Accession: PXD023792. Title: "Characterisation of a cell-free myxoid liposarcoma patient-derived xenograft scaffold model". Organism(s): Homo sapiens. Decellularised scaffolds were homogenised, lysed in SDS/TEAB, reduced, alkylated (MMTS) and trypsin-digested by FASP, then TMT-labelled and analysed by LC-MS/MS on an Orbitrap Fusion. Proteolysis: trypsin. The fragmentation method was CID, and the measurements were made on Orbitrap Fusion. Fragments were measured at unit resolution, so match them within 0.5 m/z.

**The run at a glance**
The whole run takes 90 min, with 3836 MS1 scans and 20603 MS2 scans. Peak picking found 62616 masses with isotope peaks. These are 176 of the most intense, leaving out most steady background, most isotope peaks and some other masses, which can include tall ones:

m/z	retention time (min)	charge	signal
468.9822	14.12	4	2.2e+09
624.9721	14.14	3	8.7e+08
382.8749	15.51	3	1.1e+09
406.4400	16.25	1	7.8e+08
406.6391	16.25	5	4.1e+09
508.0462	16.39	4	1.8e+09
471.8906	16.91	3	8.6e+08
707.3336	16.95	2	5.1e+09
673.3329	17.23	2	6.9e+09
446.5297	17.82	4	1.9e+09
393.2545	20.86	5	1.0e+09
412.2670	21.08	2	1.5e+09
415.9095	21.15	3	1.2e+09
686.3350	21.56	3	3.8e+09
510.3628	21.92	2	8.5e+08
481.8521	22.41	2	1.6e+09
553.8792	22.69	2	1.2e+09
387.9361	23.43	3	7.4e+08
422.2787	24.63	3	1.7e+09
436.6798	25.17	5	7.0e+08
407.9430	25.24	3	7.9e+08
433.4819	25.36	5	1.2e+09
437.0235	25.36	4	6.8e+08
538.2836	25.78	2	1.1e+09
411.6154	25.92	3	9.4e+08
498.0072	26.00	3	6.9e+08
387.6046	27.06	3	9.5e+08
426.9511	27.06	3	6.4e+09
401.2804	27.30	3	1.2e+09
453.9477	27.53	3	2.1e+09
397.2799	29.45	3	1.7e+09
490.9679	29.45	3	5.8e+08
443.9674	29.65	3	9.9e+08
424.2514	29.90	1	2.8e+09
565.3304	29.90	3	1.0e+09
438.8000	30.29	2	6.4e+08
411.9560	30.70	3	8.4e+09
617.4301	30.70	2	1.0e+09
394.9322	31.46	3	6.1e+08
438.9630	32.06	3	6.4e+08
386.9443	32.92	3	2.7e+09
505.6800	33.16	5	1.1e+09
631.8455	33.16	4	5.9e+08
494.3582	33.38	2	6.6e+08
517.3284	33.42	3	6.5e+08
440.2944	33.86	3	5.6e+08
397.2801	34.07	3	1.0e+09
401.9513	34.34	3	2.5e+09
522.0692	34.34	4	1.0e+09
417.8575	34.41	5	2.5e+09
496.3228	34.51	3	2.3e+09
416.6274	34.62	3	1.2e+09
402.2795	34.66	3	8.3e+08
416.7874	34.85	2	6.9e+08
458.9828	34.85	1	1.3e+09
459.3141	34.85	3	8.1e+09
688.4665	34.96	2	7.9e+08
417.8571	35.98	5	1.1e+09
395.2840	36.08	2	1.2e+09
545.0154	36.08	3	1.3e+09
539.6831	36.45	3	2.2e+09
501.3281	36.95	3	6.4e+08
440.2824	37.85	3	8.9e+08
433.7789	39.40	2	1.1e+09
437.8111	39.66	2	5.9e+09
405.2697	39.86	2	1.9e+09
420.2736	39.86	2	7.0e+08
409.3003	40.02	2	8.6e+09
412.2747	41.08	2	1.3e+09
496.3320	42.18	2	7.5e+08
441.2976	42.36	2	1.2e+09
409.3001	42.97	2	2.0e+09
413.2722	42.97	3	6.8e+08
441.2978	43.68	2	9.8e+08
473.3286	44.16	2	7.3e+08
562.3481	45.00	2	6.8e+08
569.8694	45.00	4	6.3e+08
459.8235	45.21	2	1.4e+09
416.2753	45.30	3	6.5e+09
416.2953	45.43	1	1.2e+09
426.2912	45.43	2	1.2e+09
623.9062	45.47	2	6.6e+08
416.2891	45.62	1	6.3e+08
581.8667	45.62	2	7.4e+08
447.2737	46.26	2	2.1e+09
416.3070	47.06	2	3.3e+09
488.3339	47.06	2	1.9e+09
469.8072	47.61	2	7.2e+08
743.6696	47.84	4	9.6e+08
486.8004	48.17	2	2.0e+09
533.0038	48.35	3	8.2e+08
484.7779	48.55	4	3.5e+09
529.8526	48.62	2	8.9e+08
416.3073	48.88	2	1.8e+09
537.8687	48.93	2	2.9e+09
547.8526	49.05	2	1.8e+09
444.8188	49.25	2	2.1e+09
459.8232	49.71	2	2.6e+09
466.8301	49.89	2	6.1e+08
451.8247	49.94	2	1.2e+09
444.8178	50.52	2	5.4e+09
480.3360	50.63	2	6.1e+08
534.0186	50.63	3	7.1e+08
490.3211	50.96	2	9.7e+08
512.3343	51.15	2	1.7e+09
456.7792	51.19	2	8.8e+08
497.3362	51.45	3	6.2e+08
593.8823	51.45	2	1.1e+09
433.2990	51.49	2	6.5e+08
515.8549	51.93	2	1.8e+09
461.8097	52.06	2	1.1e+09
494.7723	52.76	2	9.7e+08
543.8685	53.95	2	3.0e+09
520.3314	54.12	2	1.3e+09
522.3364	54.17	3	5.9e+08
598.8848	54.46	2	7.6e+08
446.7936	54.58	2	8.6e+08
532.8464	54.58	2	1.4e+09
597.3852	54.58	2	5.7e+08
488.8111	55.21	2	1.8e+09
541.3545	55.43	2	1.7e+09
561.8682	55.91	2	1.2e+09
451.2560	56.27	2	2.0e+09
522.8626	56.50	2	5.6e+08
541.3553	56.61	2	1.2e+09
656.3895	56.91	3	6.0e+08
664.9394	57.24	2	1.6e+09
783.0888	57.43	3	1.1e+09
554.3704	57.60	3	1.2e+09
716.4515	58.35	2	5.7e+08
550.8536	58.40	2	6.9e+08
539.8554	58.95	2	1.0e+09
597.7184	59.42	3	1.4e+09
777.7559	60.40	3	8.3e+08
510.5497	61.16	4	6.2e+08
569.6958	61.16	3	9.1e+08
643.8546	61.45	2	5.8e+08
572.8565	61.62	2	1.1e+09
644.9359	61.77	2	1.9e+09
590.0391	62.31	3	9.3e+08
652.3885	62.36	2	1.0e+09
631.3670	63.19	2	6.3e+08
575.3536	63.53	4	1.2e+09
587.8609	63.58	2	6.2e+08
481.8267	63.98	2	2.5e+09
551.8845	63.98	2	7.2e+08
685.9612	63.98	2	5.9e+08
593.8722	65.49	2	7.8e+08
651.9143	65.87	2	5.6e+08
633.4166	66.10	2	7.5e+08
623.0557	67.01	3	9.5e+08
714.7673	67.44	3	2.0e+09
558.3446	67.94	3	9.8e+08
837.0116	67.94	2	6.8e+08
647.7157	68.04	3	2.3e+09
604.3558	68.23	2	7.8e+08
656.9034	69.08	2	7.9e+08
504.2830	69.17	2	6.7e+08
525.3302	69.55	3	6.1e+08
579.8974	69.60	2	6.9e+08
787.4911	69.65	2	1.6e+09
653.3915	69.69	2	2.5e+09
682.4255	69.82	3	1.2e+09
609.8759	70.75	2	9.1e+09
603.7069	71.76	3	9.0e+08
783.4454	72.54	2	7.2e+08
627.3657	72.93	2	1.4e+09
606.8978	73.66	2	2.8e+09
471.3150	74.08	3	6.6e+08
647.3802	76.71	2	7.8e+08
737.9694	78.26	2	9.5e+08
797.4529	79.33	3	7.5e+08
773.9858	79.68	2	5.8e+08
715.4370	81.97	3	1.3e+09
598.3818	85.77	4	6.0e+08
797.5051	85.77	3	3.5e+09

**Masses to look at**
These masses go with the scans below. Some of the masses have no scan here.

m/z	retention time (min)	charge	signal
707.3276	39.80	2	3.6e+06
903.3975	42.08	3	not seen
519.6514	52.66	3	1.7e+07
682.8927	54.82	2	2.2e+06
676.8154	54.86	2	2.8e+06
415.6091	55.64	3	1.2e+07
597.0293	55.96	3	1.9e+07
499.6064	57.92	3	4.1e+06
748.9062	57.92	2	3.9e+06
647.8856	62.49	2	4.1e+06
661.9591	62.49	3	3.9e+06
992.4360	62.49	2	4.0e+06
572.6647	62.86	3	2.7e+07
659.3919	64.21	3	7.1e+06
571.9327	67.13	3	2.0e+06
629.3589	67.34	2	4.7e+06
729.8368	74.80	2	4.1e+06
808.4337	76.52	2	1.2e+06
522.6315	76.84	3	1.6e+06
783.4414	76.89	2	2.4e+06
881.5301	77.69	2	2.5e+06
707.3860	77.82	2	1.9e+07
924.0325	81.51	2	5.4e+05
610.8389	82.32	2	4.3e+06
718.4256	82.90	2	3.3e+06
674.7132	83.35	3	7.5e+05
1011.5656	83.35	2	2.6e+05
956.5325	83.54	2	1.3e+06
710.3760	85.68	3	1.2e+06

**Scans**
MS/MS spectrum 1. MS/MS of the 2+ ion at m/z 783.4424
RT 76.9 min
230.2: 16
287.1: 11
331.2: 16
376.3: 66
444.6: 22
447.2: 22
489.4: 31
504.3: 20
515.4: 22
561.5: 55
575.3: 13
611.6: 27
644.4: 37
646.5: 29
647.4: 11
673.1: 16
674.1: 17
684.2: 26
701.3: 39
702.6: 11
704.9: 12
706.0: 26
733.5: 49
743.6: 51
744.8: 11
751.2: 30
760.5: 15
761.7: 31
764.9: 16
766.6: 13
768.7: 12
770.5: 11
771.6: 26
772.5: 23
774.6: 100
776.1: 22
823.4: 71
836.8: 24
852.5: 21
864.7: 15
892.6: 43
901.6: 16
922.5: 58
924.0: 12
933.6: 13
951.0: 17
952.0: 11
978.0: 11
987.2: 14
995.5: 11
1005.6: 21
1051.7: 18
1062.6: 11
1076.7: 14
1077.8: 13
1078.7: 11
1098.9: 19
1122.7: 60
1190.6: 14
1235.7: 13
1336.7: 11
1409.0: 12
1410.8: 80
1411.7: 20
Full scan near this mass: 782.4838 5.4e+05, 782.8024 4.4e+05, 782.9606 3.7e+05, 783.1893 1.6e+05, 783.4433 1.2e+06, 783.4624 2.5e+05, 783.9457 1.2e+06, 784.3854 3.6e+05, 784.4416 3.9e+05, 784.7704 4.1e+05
Hits:
- (+229.16)-TLAEVC(+45.99)LGQK(+229.16) - 0.99
Annotated peaks: b1 331.2, y1 376.3, y2 504.3, b3 515.4, y3 561.5, b4 644.4, b5 743.6, b5 isotope 744.8, p-H2O(2+) 774.6, y5 823.4, b6 892.6, y6 922.5, b7 1005.6, y7 1051.7, b8 1062.6, y8 1122.7, b9 1190.6, y9 1235.7

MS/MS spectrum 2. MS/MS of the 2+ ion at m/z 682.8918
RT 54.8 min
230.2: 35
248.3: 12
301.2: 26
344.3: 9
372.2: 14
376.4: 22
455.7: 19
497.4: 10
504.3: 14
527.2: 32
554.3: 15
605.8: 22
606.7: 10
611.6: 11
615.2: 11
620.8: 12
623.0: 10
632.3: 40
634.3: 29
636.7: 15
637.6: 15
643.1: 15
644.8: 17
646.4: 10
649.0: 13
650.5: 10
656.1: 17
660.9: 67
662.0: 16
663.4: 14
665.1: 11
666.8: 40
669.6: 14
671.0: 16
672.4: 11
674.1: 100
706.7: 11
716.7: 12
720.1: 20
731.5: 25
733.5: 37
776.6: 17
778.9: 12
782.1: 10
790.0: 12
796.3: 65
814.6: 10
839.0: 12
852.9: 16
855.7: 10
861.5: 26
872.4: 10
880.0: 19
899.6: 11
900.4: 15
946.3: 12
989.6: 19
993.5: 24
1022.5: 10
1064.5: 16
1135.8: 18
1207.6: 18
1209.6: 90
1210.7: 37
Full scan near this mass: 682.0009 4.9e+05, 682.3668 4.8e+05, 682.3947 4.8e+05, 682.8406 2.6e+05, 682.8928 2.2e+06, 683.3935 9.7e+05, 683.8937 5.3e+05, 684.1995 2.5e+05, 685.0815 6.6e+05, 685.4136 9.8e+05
Hits:
- (+229.16)-AAC(+45.99)LVQQK(+229.16) - 0.98
Annotated peaks: b1 301.2, a2 344.3, b2 372.2, y1 376.4, y6(2+) 497.4, y2 504.3, y3 632.3, b4 634.3, p-H2O(2+) 674.1, y4 731.5, b5 733.5, b6 861.5, b7 989.6, y6 993.5, y7 1064.5

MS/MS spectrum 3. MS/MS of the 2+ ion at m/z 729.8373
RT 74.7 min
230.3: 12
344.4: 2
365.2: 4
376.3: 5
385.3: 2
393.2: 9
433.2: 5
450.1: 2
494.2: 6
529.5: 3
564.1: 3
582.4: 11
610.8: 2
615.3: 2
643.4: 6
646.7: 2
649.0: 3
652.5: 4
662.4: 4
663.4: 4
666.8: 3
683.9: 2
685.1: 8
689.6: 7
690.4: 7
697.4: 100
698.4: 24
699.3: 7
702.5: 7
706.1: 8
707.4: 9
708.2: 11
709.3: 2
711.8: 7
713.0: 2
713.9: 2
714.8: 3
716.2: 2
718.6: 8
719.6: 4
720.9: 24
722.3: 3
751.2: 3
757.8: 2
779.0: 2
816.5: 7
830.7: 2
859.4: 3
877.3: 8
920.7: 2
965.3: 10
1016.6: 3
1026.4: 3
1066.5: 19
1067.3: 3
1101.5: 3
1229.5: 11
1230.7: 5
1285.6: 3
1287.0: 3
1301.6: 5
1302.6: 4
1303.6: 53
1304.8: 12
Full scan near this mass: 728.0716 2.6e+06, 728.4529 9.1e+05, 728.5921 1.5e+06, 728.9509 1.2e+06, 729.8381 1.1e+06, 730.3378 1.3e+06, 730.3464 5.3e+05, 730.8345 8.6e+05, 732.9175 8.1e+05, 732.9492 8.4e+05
Hits:
- (+229.16)-YTC(+45.99)SFC(+45.99)GK(+229.16) - 0.99
Annotated peaks: y1 376.3, b1 393.2, y2 433.2, b2 494.2, y3 582.4, a3 615.3, b3 643.4, p-H2O(2+) 720.9, y5 816.5, b5-H2O 859.4, b5 877.3, y6 965.3, b6 1026.4, y7 1066.5, y7 isotope 1067.3

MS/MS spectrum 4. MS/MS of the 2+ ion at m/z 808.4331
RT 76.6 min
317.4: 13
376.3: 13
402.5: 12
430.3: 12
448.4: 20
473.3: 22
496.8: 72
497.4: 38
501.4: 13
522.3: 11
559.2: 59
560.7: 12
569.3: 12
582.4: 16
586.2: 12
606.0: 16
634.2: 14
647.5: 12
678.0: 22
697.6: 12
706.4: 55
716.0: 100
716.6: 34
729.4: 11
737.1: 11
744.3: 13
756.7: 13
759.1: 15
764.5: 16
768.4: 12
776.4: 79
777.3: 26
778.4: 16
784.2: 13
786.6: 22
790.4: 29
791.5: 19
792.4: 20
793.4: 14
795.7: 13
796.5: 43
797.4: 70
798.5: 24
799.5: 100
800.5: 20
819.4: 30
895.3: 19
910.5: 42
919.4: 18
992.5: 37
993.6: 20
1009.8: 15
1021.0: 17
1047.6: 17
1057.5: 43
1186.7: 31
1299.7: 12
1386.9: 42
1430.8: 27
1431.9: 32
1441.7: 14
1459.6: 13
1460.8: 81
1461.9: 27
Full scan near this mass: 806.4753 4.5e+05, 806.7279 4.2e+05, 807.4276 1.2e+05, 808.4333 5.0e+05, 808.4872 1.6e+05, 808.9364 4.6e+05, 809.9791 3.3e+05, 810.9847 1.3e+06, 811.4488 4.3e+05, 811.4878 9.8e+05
Hits:
- (+229.16)-SLEFITNC(+45.99)GK(+229.16) - 0.99
Annotated peaks: b1 317.4, y1 376.3, b2 430.3, b3 559.2, y3 582.4, b4 706.4, y5 797.4, y5 isotope 798.5, p-H2O(2+) 799.5, b5 819.4, y6 910.5, y7 1057.5, y8 1186.7, y9 1299.7

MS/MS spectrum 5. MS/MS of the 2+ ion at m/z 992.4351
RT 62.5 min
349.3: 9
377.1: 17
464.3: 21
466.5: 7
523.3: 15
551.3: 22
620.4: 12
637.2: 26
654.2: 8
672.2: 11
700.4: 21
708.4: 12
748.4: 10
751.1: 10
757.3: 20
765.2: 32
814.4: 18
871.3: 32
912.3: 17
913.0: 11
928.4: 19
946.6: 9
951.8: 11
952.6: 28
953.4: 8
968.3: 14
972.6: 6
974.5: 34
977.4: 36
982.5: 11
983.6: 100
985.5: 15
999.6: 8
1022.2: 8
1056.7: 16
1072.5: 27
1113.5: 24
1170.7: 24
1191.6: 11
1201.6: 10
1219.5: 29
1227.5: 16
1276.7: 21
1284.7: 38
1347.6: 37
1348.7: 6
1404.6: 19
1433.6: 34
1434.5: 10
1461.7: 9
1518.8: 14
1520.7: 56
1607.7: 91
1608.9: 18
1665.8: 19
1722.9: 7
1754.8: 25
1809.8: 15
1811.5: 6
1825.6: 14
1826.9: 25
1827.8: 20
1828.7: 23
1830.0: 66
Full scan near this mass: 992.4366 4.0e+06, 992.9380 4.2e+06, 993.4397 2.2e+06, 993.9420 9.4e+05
Hits:
- (+229.16)-FSSC(+45.99)GGGGGSFGAGGGFGSR - 0.99
Annotated peaks: a1 349.3, b2 464.3, y4 466.5, a3 or y5 523.3, b3 551.3, y7 637.2, b4 700.4, y8 708.4, y9-NH3 748.4, b5 757.3, y9 765.2, b6 814.4, b7 871.3, y10 912.3, b8 928.4, y11-NH3 982.5, p-H2O(2+) 983.6, b9 985.5, y11 999.6, b10 1072.5, y13 1113.5, y14 1170.7, b11-H2O 1201.6, b11 1219.5, y15 1227.5, y16 1284.7, b13 1347.6, b13 isotope 1348.7, b14 1404.6, y17 1433.6, y17 isotope 1434.5, b15 1461.7, b16 1518.8, y18 1520.7, y19 1607.7, y19 isotope 1608.9, b17 1665.8, b18 1722.9, b19 1809.8

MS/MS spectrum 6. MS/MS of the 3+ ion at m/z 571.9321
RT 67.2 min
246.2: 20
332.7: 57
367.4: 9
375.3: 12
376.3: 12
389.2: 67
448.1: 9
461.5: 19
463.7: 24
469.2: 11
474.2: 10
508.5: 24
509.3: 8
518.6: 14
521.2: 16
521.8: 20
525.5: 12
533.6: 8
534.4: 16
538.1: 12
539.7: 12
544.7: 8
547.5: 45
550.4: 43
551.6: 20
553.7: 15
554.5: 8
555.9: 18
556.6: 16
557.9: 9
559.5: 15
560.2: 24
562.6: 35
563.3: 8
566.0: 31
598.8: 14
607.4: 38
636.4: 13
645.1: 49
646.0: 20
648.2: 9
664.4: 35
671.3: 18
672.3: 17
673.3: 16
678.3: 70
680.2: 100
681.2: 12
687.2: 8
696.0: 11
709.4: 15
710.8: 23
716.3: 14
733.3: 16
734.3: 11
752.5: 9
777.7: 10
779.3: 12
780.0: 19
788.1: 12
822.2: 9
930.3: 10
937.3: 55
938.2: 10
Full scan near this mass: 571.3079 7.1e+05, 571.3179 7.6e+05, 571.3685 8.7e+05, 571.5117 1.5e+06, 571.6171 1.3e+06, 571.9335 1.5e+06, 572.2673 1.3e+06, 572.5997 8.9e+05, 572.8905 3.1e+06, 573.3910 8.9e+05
Hits:
- (+229.16)-HLALLC(+45.99)DTM(+15.99)TC(+45.99)R - 0.99
Annotated peaks: b4(2+) 332.7, b1 367.4, b5(2+) 389.2, b6(2+) 463.7, y7(2+) 469.2, p-H2O(3+) 566.0, b9-H2O(2+) or a4 636.4, b9(2+) 645.1, b4 664.4, b10(2+) 696.0, b5 777.7, y7 937.3, y7 isotope 938.2

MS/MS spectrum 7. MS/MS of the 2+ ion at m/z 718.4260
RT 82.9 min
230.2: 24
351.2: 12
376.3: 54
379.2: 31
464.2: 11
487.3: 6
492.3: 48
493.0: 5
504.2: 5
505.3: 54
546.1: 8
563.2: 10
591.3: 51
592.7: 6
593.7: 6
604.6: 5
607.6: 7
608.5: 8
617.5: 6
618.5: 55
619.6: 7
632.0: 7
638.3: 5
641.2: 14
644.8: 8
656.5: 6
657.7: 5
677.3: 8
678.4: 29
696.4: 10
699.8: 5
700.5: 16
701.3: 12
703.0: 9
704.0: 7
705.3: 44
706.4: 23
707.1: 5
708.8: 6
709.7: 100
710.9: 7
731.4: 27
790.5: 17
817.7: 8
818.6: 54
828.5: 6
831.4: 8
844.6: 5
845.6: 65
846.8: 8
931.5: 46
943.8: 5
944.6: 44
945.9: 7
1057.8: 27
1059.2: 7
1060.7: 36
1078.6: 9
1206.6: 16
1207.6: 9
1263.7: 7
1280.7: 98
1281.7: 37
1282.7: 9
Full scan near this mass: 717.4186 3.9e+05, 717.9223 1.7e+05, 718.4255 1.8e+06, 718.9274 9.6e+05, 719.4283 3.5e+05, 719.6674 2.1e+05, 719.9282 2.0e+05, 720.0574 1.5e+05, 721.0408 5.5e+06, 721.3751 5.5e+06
Hits:
- (+229.16)-C(+45.99)LVNLIEK(+229.16) - 0.99
Annotated peaks: a1 351.2, y1 376.3, b1 379.2, a2 464.2, y2-H2O 487.3, b2 492.3, y2 505.3, a3 563.2, b3 591.3, y3 618.5, y3 isotope 619.6, b4 705.3, b4 isotope 706.4, p-H2O(2+) 709.7, y4 731.4, a5 790.5, b5 818.6, y5-NH3 828.5, y5 845.6, y5 isotope 846.8, b6 931.5, y6 944.6, y7 1057.8, b7 1060.7

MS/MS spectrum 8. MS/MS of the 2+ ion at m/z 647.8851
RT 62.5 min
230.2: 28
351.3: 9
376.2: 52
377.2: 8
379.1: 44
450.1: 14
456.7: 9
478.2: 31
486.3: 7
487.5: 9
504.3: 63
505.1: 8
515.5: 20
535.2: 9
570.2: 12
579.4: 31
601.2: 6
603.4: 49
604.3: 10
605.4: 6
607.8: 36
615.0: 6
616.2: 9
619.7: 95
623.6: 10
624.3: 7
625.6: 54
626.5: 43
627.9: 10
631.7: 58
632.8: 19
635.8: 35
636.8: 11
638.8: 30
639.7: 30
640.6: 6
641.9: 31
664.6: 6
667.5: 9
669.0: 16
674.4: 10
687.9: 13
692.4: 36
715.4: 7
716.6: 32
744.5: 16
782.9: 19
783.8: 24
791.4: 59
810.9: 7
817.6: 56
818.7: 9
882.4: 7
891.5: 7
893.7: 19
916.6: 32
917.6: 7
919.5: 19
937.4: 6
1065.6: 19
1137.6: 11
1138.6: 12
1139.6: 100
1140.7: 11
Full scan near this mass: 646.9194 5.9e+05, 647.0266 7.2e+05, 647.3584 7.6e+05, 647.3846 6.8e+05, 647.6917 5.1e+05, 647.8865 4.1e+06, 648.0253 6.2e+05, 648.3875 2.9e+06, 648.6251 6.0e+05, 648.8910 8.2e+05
Hits:
- (+229.16)-C(+45.99)VTLVQK(+229.16) - 0.99
Annotated peaks: a1 351.3, y1 376.2, y1 isotope 377.2, b1 379.1, b2 478.2, y2-H2O 486.3, y2 504.3, b3 579.4, y3 603.4, y3 isotope 604.3, p-H2O(2+) 638.8, b4-H2O 674.4, b4 692.4, y4 716.6, b5 791.4, y5 817.6, y5 isotope 818.7, a6 891.5, y6 916.6, y6 isotope 917.6, b6 919.5

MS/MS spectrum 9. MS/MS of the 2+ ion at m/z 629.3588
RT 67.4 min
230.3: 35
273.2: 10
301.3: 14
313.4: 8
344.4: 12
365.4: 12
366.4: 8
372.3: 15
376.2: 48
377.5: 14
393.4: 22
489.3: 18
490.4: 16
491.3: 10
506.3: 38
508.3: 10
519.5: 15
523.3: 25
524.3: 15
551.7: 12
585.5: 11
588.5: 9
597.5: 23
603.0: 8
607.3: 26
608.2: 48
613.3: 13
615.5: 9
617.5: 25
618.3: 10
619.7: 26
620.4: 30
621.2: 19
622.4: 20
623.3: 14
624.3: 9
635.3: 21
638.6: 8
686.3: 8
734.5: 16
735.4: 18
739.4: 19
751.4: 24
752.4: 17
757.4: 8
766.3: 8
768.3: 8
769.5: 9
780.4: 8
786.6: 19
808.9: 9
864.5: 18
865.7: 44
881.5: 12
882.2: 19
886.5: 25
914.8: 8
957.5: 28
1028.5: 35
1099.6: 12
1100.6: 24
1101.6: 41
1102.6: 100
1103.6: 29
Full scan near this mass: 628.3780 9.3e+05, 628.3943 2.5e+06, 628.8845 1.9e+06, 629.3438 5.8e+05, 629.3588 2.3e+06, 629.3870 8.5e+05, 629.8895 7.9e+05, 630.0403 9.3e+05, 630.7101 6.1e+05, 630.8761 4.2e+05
Hits:
- (+229.16)-AAFTC(+45.99)IK(+229.16) - 0.99
Annotated peaks: a1 273.2, b1 301.3, a2 344.4, b2 372.3, y1 376.2, y2 489.3, y3 638.6, y4 739.4, b5-H2O 751.4, b5 769.5, b6-H2O 864.5, y5 886.5, y6 957.5

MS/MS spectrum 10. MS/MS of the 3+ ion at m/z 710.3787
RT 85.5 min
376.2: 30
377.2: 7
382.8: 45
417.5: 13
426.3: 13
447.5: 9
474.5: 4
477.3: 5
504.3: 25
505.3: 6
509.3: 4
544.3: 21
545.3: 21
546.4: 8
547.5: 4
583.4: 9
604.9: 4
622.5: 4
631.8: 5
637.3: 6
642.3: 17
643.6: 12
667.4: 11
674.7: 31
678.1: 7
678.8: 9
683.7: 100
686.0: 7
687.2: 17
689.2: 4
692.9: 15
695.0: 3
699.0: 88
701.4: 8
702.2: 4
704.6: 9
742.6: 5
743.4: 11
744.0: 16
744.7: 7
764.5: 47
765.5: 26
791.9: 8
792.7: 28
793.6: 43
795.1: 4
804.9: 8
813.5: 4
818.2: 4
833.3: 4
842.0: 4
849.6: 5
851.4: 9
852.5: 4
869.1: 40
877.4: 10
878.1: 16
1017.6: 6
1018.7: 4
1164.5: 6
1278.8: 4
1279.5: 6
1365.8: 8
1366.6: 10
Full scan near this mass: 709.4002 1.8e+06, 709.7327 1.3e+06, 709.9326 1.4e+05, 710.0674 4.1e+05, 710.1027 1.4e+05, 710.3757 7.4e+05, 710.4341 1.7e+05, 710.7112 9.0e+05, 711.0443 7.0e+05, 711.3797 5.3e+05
Hits:
- (+229.16)-IVSLPEC(+45.99)FNSPYGAK(+229.16) - 0.99
Annotated peaks: y1 376.2, y1 isotope 377.2, y5(2+) 382.8, y6(2+) 426.3, y2 447.5, y3 504.3, y3 isotope 505.3, b7(2+) 509.3, b4 642.3, y4 667.4, b10(2+) 683.7, y10-NH3(2+) or y10-H2O(2+) 687.2, p-H2O(3+) 704.6, y5 764.5, y5 isotope 765.5, y12-H2O(2+) 791.9, b12(2+) 813.5, b13(2+) 842.0, y6 851.4, y6 isotope 852.5, b14(2+) 877.4, b7 1017.6, b7 isotope 1018.7, b8 1164.5, b10 1365.8

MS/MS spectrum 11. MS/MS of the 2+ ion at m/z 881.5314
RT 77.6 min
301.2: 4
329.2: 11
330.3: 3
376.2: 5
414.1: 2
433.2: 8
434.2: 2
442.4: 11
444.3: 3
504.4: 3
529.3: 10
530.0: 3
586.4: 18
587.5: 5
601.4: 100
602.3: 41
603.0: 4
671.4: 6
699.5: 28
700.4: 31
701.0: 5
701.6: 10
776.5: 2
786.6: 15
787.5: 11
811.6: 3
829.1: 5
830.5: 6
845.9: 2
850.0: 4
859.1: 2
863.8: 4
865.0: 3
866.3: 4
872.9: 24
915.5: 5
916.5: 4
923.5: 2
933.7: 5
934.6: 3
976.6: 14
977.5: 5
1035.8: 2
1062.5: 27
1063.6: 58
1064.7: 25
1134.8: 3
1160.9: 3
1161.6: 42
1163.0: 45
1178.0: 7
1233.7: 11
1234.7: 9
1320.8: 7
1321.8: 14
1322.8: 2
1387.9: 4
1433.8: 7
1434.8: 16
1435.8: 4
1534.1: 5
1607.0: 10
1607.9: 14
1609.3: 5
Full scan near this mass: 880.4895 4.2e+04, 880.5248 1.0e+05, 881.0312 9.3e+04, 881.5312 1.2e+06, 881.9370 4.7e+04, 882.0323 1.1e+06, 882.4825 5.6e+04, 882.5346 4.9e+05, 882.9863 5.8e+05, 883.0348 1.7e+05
Hits:
- (+229.16)-VLSGISFEVPAGK(+229.16) - 0.99
Annotated peaks: a1 301.2, b1 329.2, y1 376.2, y2 433.2, y2 isotope 434.2, b2 442.4, y3 504.4, b3 529.3, b4 586.4, b4 isotope 587.5, y4 601.4, y4 isotope 602.3, a5 671.4, b5 699.5, y5 700.4, b6 786.6, y6-H2O 811.6, b7-H2O 915.5, y7 976.6, y7 isotope 977.5, b8 1062.5, y8 1063.6, y8 isotope 1064.7, b9 1161.6, y10 1233.7, y10 isotope 1234.7, y11 1320.8, y12 1433.8

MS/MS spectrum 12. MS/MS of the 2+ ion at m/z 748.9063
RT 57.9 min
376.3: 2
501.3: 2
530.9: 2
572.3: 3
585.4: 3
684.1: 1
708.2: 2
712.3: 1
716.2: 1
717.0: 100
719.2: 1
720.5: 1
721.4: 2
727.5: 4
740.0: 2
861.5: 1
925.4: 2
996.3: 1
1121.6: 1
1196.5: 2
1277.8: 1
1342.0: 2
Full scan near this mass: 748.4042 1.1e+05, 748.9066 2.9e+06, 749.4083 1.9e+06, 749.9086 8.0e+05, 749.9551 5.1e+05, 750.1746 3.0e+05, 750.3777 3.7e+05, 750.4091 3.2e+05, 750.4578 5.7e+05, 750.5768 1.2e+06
Hits:
- (+229.16)-ASLAC(+45.99)GPM(+15.99)VK(+229.16) - 0.90
Annotated peaks: y1 376.3, b3 501.3, b4 572.3, b5 721.4, p-H2O(2+) 740.0, y6 925.4, b9 1121.6

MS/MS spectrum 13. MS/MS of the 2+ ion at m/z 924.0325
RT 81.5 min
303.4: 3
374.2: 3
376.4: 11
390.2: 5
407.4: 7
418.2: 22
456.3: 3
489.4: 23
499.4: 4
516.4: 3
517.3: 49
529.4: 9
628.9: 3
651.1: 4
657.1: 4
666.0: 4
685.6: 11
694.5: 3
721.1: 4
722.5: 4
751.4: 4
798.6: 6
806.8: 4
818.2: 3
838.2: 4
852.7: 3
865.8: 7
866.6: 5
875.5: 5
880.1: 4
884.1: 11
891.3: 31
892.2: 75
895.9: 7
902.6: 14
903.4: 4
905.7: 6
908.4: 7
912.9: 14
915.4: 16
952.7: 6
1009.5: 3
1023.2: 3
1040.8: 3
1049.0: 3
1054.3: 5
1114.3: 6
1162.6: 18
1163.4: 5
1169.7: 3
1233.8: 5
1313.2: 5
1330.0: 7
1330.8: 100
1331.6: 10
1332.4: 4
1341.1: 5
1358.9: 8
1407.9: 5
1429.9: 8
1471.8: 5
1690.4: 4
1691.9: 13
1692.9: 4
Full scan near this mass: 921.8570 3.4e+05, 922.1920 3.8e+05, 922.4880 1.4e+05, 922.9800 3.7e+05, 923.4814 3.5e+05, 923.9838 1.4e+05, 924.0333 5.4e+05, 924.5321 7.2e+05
Hits:
- (+229.16)-TSVPAPLNSC(+45.99)LLK(+229.16) - 0.99
Annotated peaks: a1 303.4, y1 376.4, b2 418.2, y2 or a3 489.4, b3-H2O 499.4, b3 517.3, y10(2+) 666.0, b5 685.6, y4 751.4, p-H2O(2+) 915.4, y6 952.7, y8 1162.6, y9 1233.8, y10 1330.8, y10 isotope 1331.6, b11 1358.9, y11 1429.9, b12 1471.8

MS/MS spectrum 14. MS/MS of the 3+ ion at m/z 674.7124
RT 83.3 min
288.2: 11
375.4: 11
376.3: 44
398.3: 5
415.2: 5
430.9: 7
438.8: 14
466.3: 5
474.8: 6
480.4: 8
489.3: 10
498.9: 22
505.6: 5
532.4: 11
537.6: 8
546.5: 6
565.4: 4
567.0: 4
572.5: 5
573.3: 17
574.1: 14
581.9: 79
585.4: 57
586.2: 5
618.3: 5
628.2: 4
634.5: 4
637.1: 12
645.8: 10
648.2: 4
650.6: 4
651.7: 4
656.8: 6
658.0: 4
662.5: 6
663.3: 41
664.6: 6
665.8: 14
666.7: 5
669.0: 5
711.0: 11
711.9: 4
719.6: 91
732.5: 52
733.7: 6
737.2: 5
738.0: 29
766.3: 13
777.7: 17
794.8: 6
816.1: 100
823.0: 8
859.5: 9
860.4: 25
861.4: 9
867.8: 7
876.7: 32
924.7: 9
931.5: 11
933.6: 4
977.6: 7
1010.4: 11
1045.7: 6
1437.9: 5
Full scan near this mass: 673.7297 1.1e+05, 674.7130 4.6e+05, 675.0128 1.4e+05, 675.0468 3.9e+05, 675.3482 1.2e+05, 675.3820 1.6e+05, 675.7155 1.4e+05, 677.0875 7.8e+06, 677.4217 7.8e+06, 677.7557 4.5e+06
Hits:
- (+229.16)-ISSFLVTNAQFPAEIR - 0.99
Annotated peaks: y2 288.2, y7(2+) 430.9, b6(2+) 438.8, y8(2+) 466.3, a3 or b7(2+) 489.3, b8-H2O(2+) 537.6, b8(2+) 546.5, b9(2+) 581.9, y5 585.4, y5 isotope 586.2, b10-H2O(2+) 637.1, b10(2+) 645.8, p-H2O(3+) 669.0, b11(2+) 719.6, y6 732.5, y6 isotope 733.7, b5 777.7, y7 860.4, y7 isotope 861.4, b6 876.7, b15(2+) 924.7, y8 931.5, b7 977.6, y9 1045.7, b11 1437.9

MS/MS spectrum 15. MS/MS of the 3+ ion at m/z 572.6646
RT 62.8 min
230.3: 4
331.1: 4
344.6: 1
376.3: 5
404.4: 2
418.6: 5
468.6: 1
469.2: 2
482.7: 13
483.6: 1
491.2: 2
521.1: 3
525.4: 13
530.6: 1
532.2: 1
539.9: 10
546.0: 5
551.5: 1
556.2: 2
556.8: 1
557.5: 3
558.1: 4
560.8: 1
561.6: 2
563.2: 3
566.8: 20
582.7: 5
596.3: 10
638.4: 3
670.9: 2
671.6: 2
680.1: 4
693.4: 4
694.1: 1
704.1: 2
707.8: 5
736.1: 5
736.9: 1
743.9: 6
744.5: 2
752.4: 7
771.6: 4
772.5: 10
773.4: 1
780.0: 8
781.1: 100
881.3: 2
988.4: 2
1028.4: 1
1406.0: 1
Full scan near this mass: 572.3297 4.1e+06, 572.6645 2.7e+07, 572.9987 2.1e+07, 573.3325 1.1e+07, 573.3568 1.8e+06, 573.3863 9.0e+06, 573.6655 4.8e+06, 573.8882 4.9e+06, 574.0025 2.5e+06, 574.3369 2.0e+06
Hits:
- (+229.16)-TK(+229.16)FENLC(+45.99)K(+229.16) - 0.99
Annotated peaks: b1 331.1, y1 376.3, b3(2+) 418.6, b4(2+) 482.7, y2 525.4, b5(2+) 539.9, p-H2O(3+) 566.8, b6(2+) 596.3, y3 638.4, b7(2+) 670.9, y7(2+) 693.4, y4 752.4

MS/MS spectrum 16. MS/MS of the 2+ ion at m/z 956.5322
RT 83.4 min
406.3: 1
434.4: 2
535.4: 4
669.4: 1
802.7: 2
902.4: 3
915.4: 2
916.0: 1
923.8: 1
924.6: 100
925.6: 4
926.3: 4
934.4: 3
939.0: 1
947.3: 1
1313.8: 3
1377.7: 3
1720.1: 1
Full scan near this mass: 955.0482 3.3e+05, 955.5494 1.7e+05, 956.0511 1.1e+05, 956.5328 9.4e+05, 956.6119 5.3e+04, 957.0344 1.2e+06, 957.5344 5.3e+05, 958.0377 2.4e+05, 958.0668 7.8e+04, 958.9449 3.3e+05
Hits:
- (+229.16)-GFTPVAFAM(+15.99)LGVTTVR - 0.60
Annotated peaks: a2 406.3, b2 434.4, b3 535.4, y13 1377.7, b15-H2O 1720.1

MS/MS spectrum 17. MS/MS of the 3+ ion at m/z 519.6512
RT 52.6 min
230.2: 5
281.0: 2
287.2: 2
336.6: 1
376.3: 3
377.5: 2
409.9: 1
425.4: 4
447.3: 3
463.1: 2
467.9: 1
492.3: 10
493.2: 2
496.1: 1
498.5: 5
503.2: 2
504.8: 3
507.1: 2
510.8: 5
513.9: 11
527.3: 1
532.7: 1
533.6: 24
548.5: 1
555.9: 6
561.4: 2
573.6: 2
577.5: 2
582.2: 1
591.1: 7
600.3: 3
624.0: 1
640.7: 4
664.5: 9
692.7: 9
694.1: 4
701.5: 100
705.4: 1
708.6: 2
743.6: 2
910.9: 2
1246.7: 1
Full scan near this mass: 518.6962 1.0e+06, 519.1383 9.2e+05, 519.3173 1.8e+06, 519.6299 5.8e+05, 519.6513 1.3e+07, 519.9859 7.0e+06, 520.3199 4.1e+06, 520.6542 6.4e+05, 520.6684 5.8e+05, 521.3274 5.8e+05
Hits:
- (+229.16)-FDK(+229.16)FNAK(+229.16) - 0.99
Annotated peaks: y1 376.3, b3(2+) 425.4, y2 447.3, b2 492.3, b2 isotope 493.2, p-H2O(3+) 513.9, y5(2+) 533.6, b5(2+) 555.9, y3 561.4, y6(2+) 591.1, y4 708.6

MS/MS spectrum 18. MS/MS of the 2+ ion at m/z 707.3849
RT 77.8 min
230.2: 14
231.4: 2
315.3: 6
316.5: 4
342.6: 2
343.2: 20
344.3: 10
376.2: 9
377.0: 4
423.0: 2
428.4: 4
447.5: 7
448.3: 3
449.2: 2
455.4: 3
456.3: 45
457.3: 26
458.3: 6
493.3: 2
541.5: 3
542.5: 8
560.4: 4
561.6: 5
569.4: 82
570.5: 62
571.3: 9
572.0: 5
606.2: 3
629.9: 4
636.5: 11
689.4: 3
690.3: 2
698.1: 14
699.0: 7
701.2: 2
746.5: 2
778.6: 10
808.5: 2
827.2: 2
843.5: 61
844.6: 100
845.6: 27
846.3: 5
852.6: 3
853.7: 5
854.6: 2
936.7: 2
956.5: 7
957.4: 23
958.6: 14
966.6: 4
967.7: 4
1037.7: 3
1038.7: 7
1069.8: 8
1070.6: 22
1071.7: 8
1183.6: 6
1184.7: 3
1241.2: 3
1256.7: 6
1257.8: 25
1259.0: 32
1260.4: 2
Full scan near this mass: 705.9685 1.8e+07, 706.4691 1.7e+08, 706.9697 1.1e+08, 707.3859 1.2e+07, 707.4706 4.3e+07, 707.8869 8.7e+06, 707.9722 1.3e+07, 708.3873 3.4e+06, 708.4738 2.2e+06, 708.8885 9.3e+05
Hits:
- (+229.16)-NC(+45.99)IGDFLK(+229.16) - 0.85
Annotated peaks: y1 or y4(2+) 376.2, b2 493.3, y3 636.5, b5 778.6, b7 1038.7, y7 1070.6, y7 isotope 1071.7

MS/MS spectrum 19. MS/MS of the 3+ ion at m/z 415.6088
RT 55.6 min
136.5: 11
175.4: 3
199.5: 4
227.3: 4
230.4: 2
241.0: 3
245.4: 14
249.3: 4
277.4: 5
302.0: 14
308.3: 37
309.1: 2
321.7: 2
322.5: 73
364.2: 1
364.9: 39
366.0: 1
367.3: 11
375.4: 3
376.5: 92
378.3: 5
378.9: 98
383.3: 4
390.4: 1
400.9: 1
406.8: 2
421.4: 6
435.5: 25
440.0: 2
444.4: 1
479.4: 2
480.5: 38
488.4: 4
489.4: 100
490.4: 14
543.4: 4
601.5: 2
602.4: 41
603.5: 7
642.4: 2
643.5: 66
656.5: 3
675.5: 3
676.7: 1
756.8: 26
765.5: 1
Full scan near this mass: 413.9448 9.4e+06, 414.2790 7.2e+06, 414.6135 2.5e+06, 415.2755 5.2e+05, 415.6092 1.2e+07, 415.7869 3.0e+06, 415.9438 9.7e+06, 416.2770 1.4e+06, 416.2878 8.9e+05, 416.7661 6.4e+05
Hits:
- (+229.16)-GRAELLK(+229.16) - 0.70
Annotated peaks: y2(2+) 245.4, y3(2+) 302.0, b4(2+) 322.5, y1 376.5, b5(2+) 378.9, b6(2+) 435.5, y2 489.4, y2 isotope 490.4, y3 602.4, y3 isotope 603.5, b4 643.5, b5 756.8

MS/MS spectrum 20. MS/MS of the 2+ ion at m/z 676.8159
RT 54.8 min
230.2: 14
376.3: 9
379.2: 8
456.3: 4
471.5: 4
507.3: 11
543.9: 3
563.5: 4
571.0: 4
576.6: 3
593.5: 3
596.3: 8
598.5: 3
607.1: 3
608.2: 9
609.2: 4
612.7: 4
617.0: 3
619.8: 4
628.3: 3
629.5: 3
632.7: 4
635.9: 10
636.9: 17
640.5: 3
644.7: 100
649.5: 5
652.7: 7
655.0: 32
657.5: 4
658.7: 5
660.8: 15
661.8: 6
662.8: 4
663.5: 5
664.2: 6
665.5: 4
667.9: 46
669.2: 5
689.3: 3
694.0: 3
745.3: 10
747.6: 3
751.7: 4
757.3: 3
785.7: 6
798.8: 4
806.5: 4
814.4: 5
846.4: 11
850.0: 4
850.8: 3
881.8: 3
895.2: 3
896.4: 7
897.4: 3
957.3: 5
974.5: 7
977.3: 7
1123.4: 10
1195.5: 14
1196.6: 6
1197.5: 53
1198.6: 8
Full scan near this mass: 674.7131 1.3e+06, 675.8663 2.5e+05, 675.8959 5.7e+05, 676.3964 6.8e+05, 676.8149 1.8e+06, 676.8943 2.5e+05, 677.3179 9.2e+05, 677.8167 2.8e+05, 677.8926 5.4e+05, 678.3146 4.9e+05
Hits:
- (+229.16)-C(+45.99)QTC(+45.99)GYK(+229.16) - 0.99
Annotated peaks: y1 376.3, b1 379.2, b2 507.3, y3 596.3, b3 608.2, b3 isotope 609.2, p-H2O(2+) 667.9, y4 745.3, b4 757.3, y5 846.4, y6-NH3 957.3, y6 974.5, b6 977.3

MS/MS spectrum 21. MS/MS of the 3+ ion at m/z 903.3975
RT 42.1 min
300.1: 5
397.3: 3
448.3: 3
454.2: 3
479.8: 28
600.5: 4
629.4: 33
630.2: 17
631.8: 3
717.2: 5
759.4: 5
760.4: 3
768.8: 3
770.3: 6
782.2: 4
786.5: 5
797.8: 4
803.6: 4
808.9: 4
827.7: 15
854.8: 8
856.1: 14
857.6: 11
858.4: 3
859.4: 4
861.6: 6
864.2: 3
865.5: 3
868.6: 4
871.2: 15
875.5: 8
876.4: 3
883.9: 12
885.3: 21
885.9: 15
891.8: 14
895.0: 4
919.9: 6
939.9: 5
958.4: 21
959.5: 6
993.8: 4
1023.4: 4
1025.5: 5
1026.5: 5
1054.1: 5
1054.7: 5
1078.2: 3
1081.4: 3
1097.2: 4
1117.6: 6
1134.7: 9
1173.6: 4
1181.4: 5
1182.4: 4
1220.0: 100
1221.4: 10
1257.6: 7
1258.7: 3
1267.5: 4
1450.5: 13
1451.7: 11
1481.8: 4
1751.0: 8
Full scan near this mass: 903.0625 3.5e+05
Hits:
- (+229.16)-C(+45.99)VSC(+45.99)PC(+45.99)PLSVPSNNFAEGC(+45.99)VLR - 0.55
Annotated peaks: b9(2+) 629.4, b13(2+) 827.7, b14(2+) 885.3, b15(2+) 958.4, b9 1257.6, b21(2+) 1267.5

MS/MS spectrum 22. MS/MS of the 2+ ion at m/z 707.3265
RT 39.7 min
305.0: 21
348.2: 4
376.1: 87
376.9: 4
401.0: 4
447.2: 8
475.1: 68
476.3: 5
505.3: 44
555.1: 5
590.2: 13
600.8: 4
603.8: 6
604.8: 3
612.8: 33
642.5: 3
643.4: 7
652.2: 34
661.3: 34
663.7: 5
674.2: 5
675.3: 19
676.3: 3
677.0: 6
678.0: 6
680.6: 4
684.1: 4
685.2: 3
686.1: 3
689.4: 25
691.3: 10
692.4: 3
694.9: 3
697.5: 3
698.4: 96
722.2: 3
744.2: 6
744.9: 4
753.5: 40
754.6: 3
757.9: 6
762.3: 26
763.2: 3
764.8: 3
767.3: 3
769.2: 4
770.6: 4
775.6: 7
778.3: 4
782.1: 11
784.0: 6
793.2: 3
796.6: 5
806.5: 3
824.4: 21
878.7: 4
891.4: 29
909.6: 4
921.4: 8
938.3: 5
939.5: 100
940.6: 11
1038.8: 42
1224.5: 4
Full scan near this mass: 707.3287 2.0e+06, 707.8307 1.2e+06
Hits:
- (+42.01)-M(+15.99)DAVDATM(+15.99)EK(+229.16) - 0.99
Annotated peaks: b2 305.0, a3 348.2, b3 376.1, b3 isotope 376.9, a4 447.2, b4 475.1, b4 isotope 476.3, y2 505.3, b5 590.2, y9(2+) 612.8, y3 652.2, b6 661.3, p-H2O(2+) 698.4, b7-H2O 744.2, y4 753.5, y4 isotope 754.6, b7 762.3, b7 isotope 763.2, y5-H2O 806.5, y5 824.4, b8-H2O 891.4, y6-H2O 921.4, y6 939.5, y6 isotope 940.6, y7 1038.8, y9 1224.5

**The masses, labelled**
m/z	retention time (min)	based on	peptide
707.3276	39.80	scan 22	(+42.01)-M(+15.99)DAVDATM(+15.99)EK(+229.16)
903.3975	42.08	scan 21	(+229.16)-C(+45.99)VSC(+45.99)PC(+45.99)PLSVPSNNFAEGC(+45.99)VLR (uncertain)
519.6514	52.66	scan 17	(+229.16)-FDK(+229.16)FNAK(+229.16)
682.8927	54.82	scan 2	(+229.16)-AAC(+45.99)LVQQK(+229.16)
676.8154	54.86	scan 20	(+229.16)-C(+45.99)QTC(+45.99)GYK(+229.16)
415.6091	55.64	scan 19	(+229.16)-GRAELLK(+229.16) (uncertain)
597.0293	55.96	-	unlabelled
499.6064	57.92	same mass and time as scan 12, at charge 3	(+229.16)-ASLAC(+45.99)GPM(+15.99)VK(+229.16)
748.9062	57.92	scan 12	(+229.16)-ASLAC(+45.99)GPM(+15.99)VK(+229.16)
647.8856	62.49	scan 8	(+229.16)-C(+45.99)VTLVQK(+229.16)
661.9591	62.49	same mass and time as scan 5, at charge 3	(+229.16)-FSSC(+45.99)GGGGGSFGAGGGFGSR
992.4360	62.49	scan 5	(+229.16)-FSSC(+45.99)GGGGGSFGAGGGFGSR
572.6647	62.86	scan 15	(+229.16)-TK(+229.16)FENLC(+45.99)K(+229.16)
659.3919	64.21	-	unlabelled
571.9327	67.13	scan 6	(+229.16)-HLALLC(+45.99)DTM(+15.99)TC(+45.99)R
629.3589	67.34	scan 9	(+229.16)-AAFTC(+45.99)IK(+229.16)
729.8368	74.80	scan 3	(+229.16)-YTC(+45.99)SFC(+45.99)GK(+229.16)
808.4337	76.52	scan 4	(+229.16)-SLEFITNC(+45.99)GK(+229.16)
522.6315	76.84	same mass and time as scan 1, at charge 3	(+229.16)-TLAEVC(+45.99)LGQK(+229.16)
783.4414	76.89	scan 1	(+229.16)-TLAEVC(+45.99)LGQK(+229.16)
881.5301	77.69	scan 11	(+229.16)-VLSGISFEVPAGK(+229.16)
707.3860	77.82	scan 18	(+229.16)-NC(+45.99)IGDFLK(+229.16)
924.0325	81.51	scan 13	(+229.16)-TSVPAPLNSC(+45.99)LLK(+229.16)
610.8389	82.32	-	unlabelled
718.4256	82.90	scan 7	(+229.16)-C(+45.99)LVNLIEK(+229.16)
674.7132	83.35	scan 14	(+229.16)-ISSFLVTNAQFPAEIR
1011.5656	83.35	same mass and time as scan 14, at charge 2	(+229.16)-ISSFLVTNAQFPAEIR
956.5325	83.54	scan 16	(+229.16)-GFTPVAFAM(+15.99)LGVTTVR (uncertain)
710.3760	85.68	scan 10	(+229.16)-IVSLPEC(+45.99)FNSPYGAK(+229.16)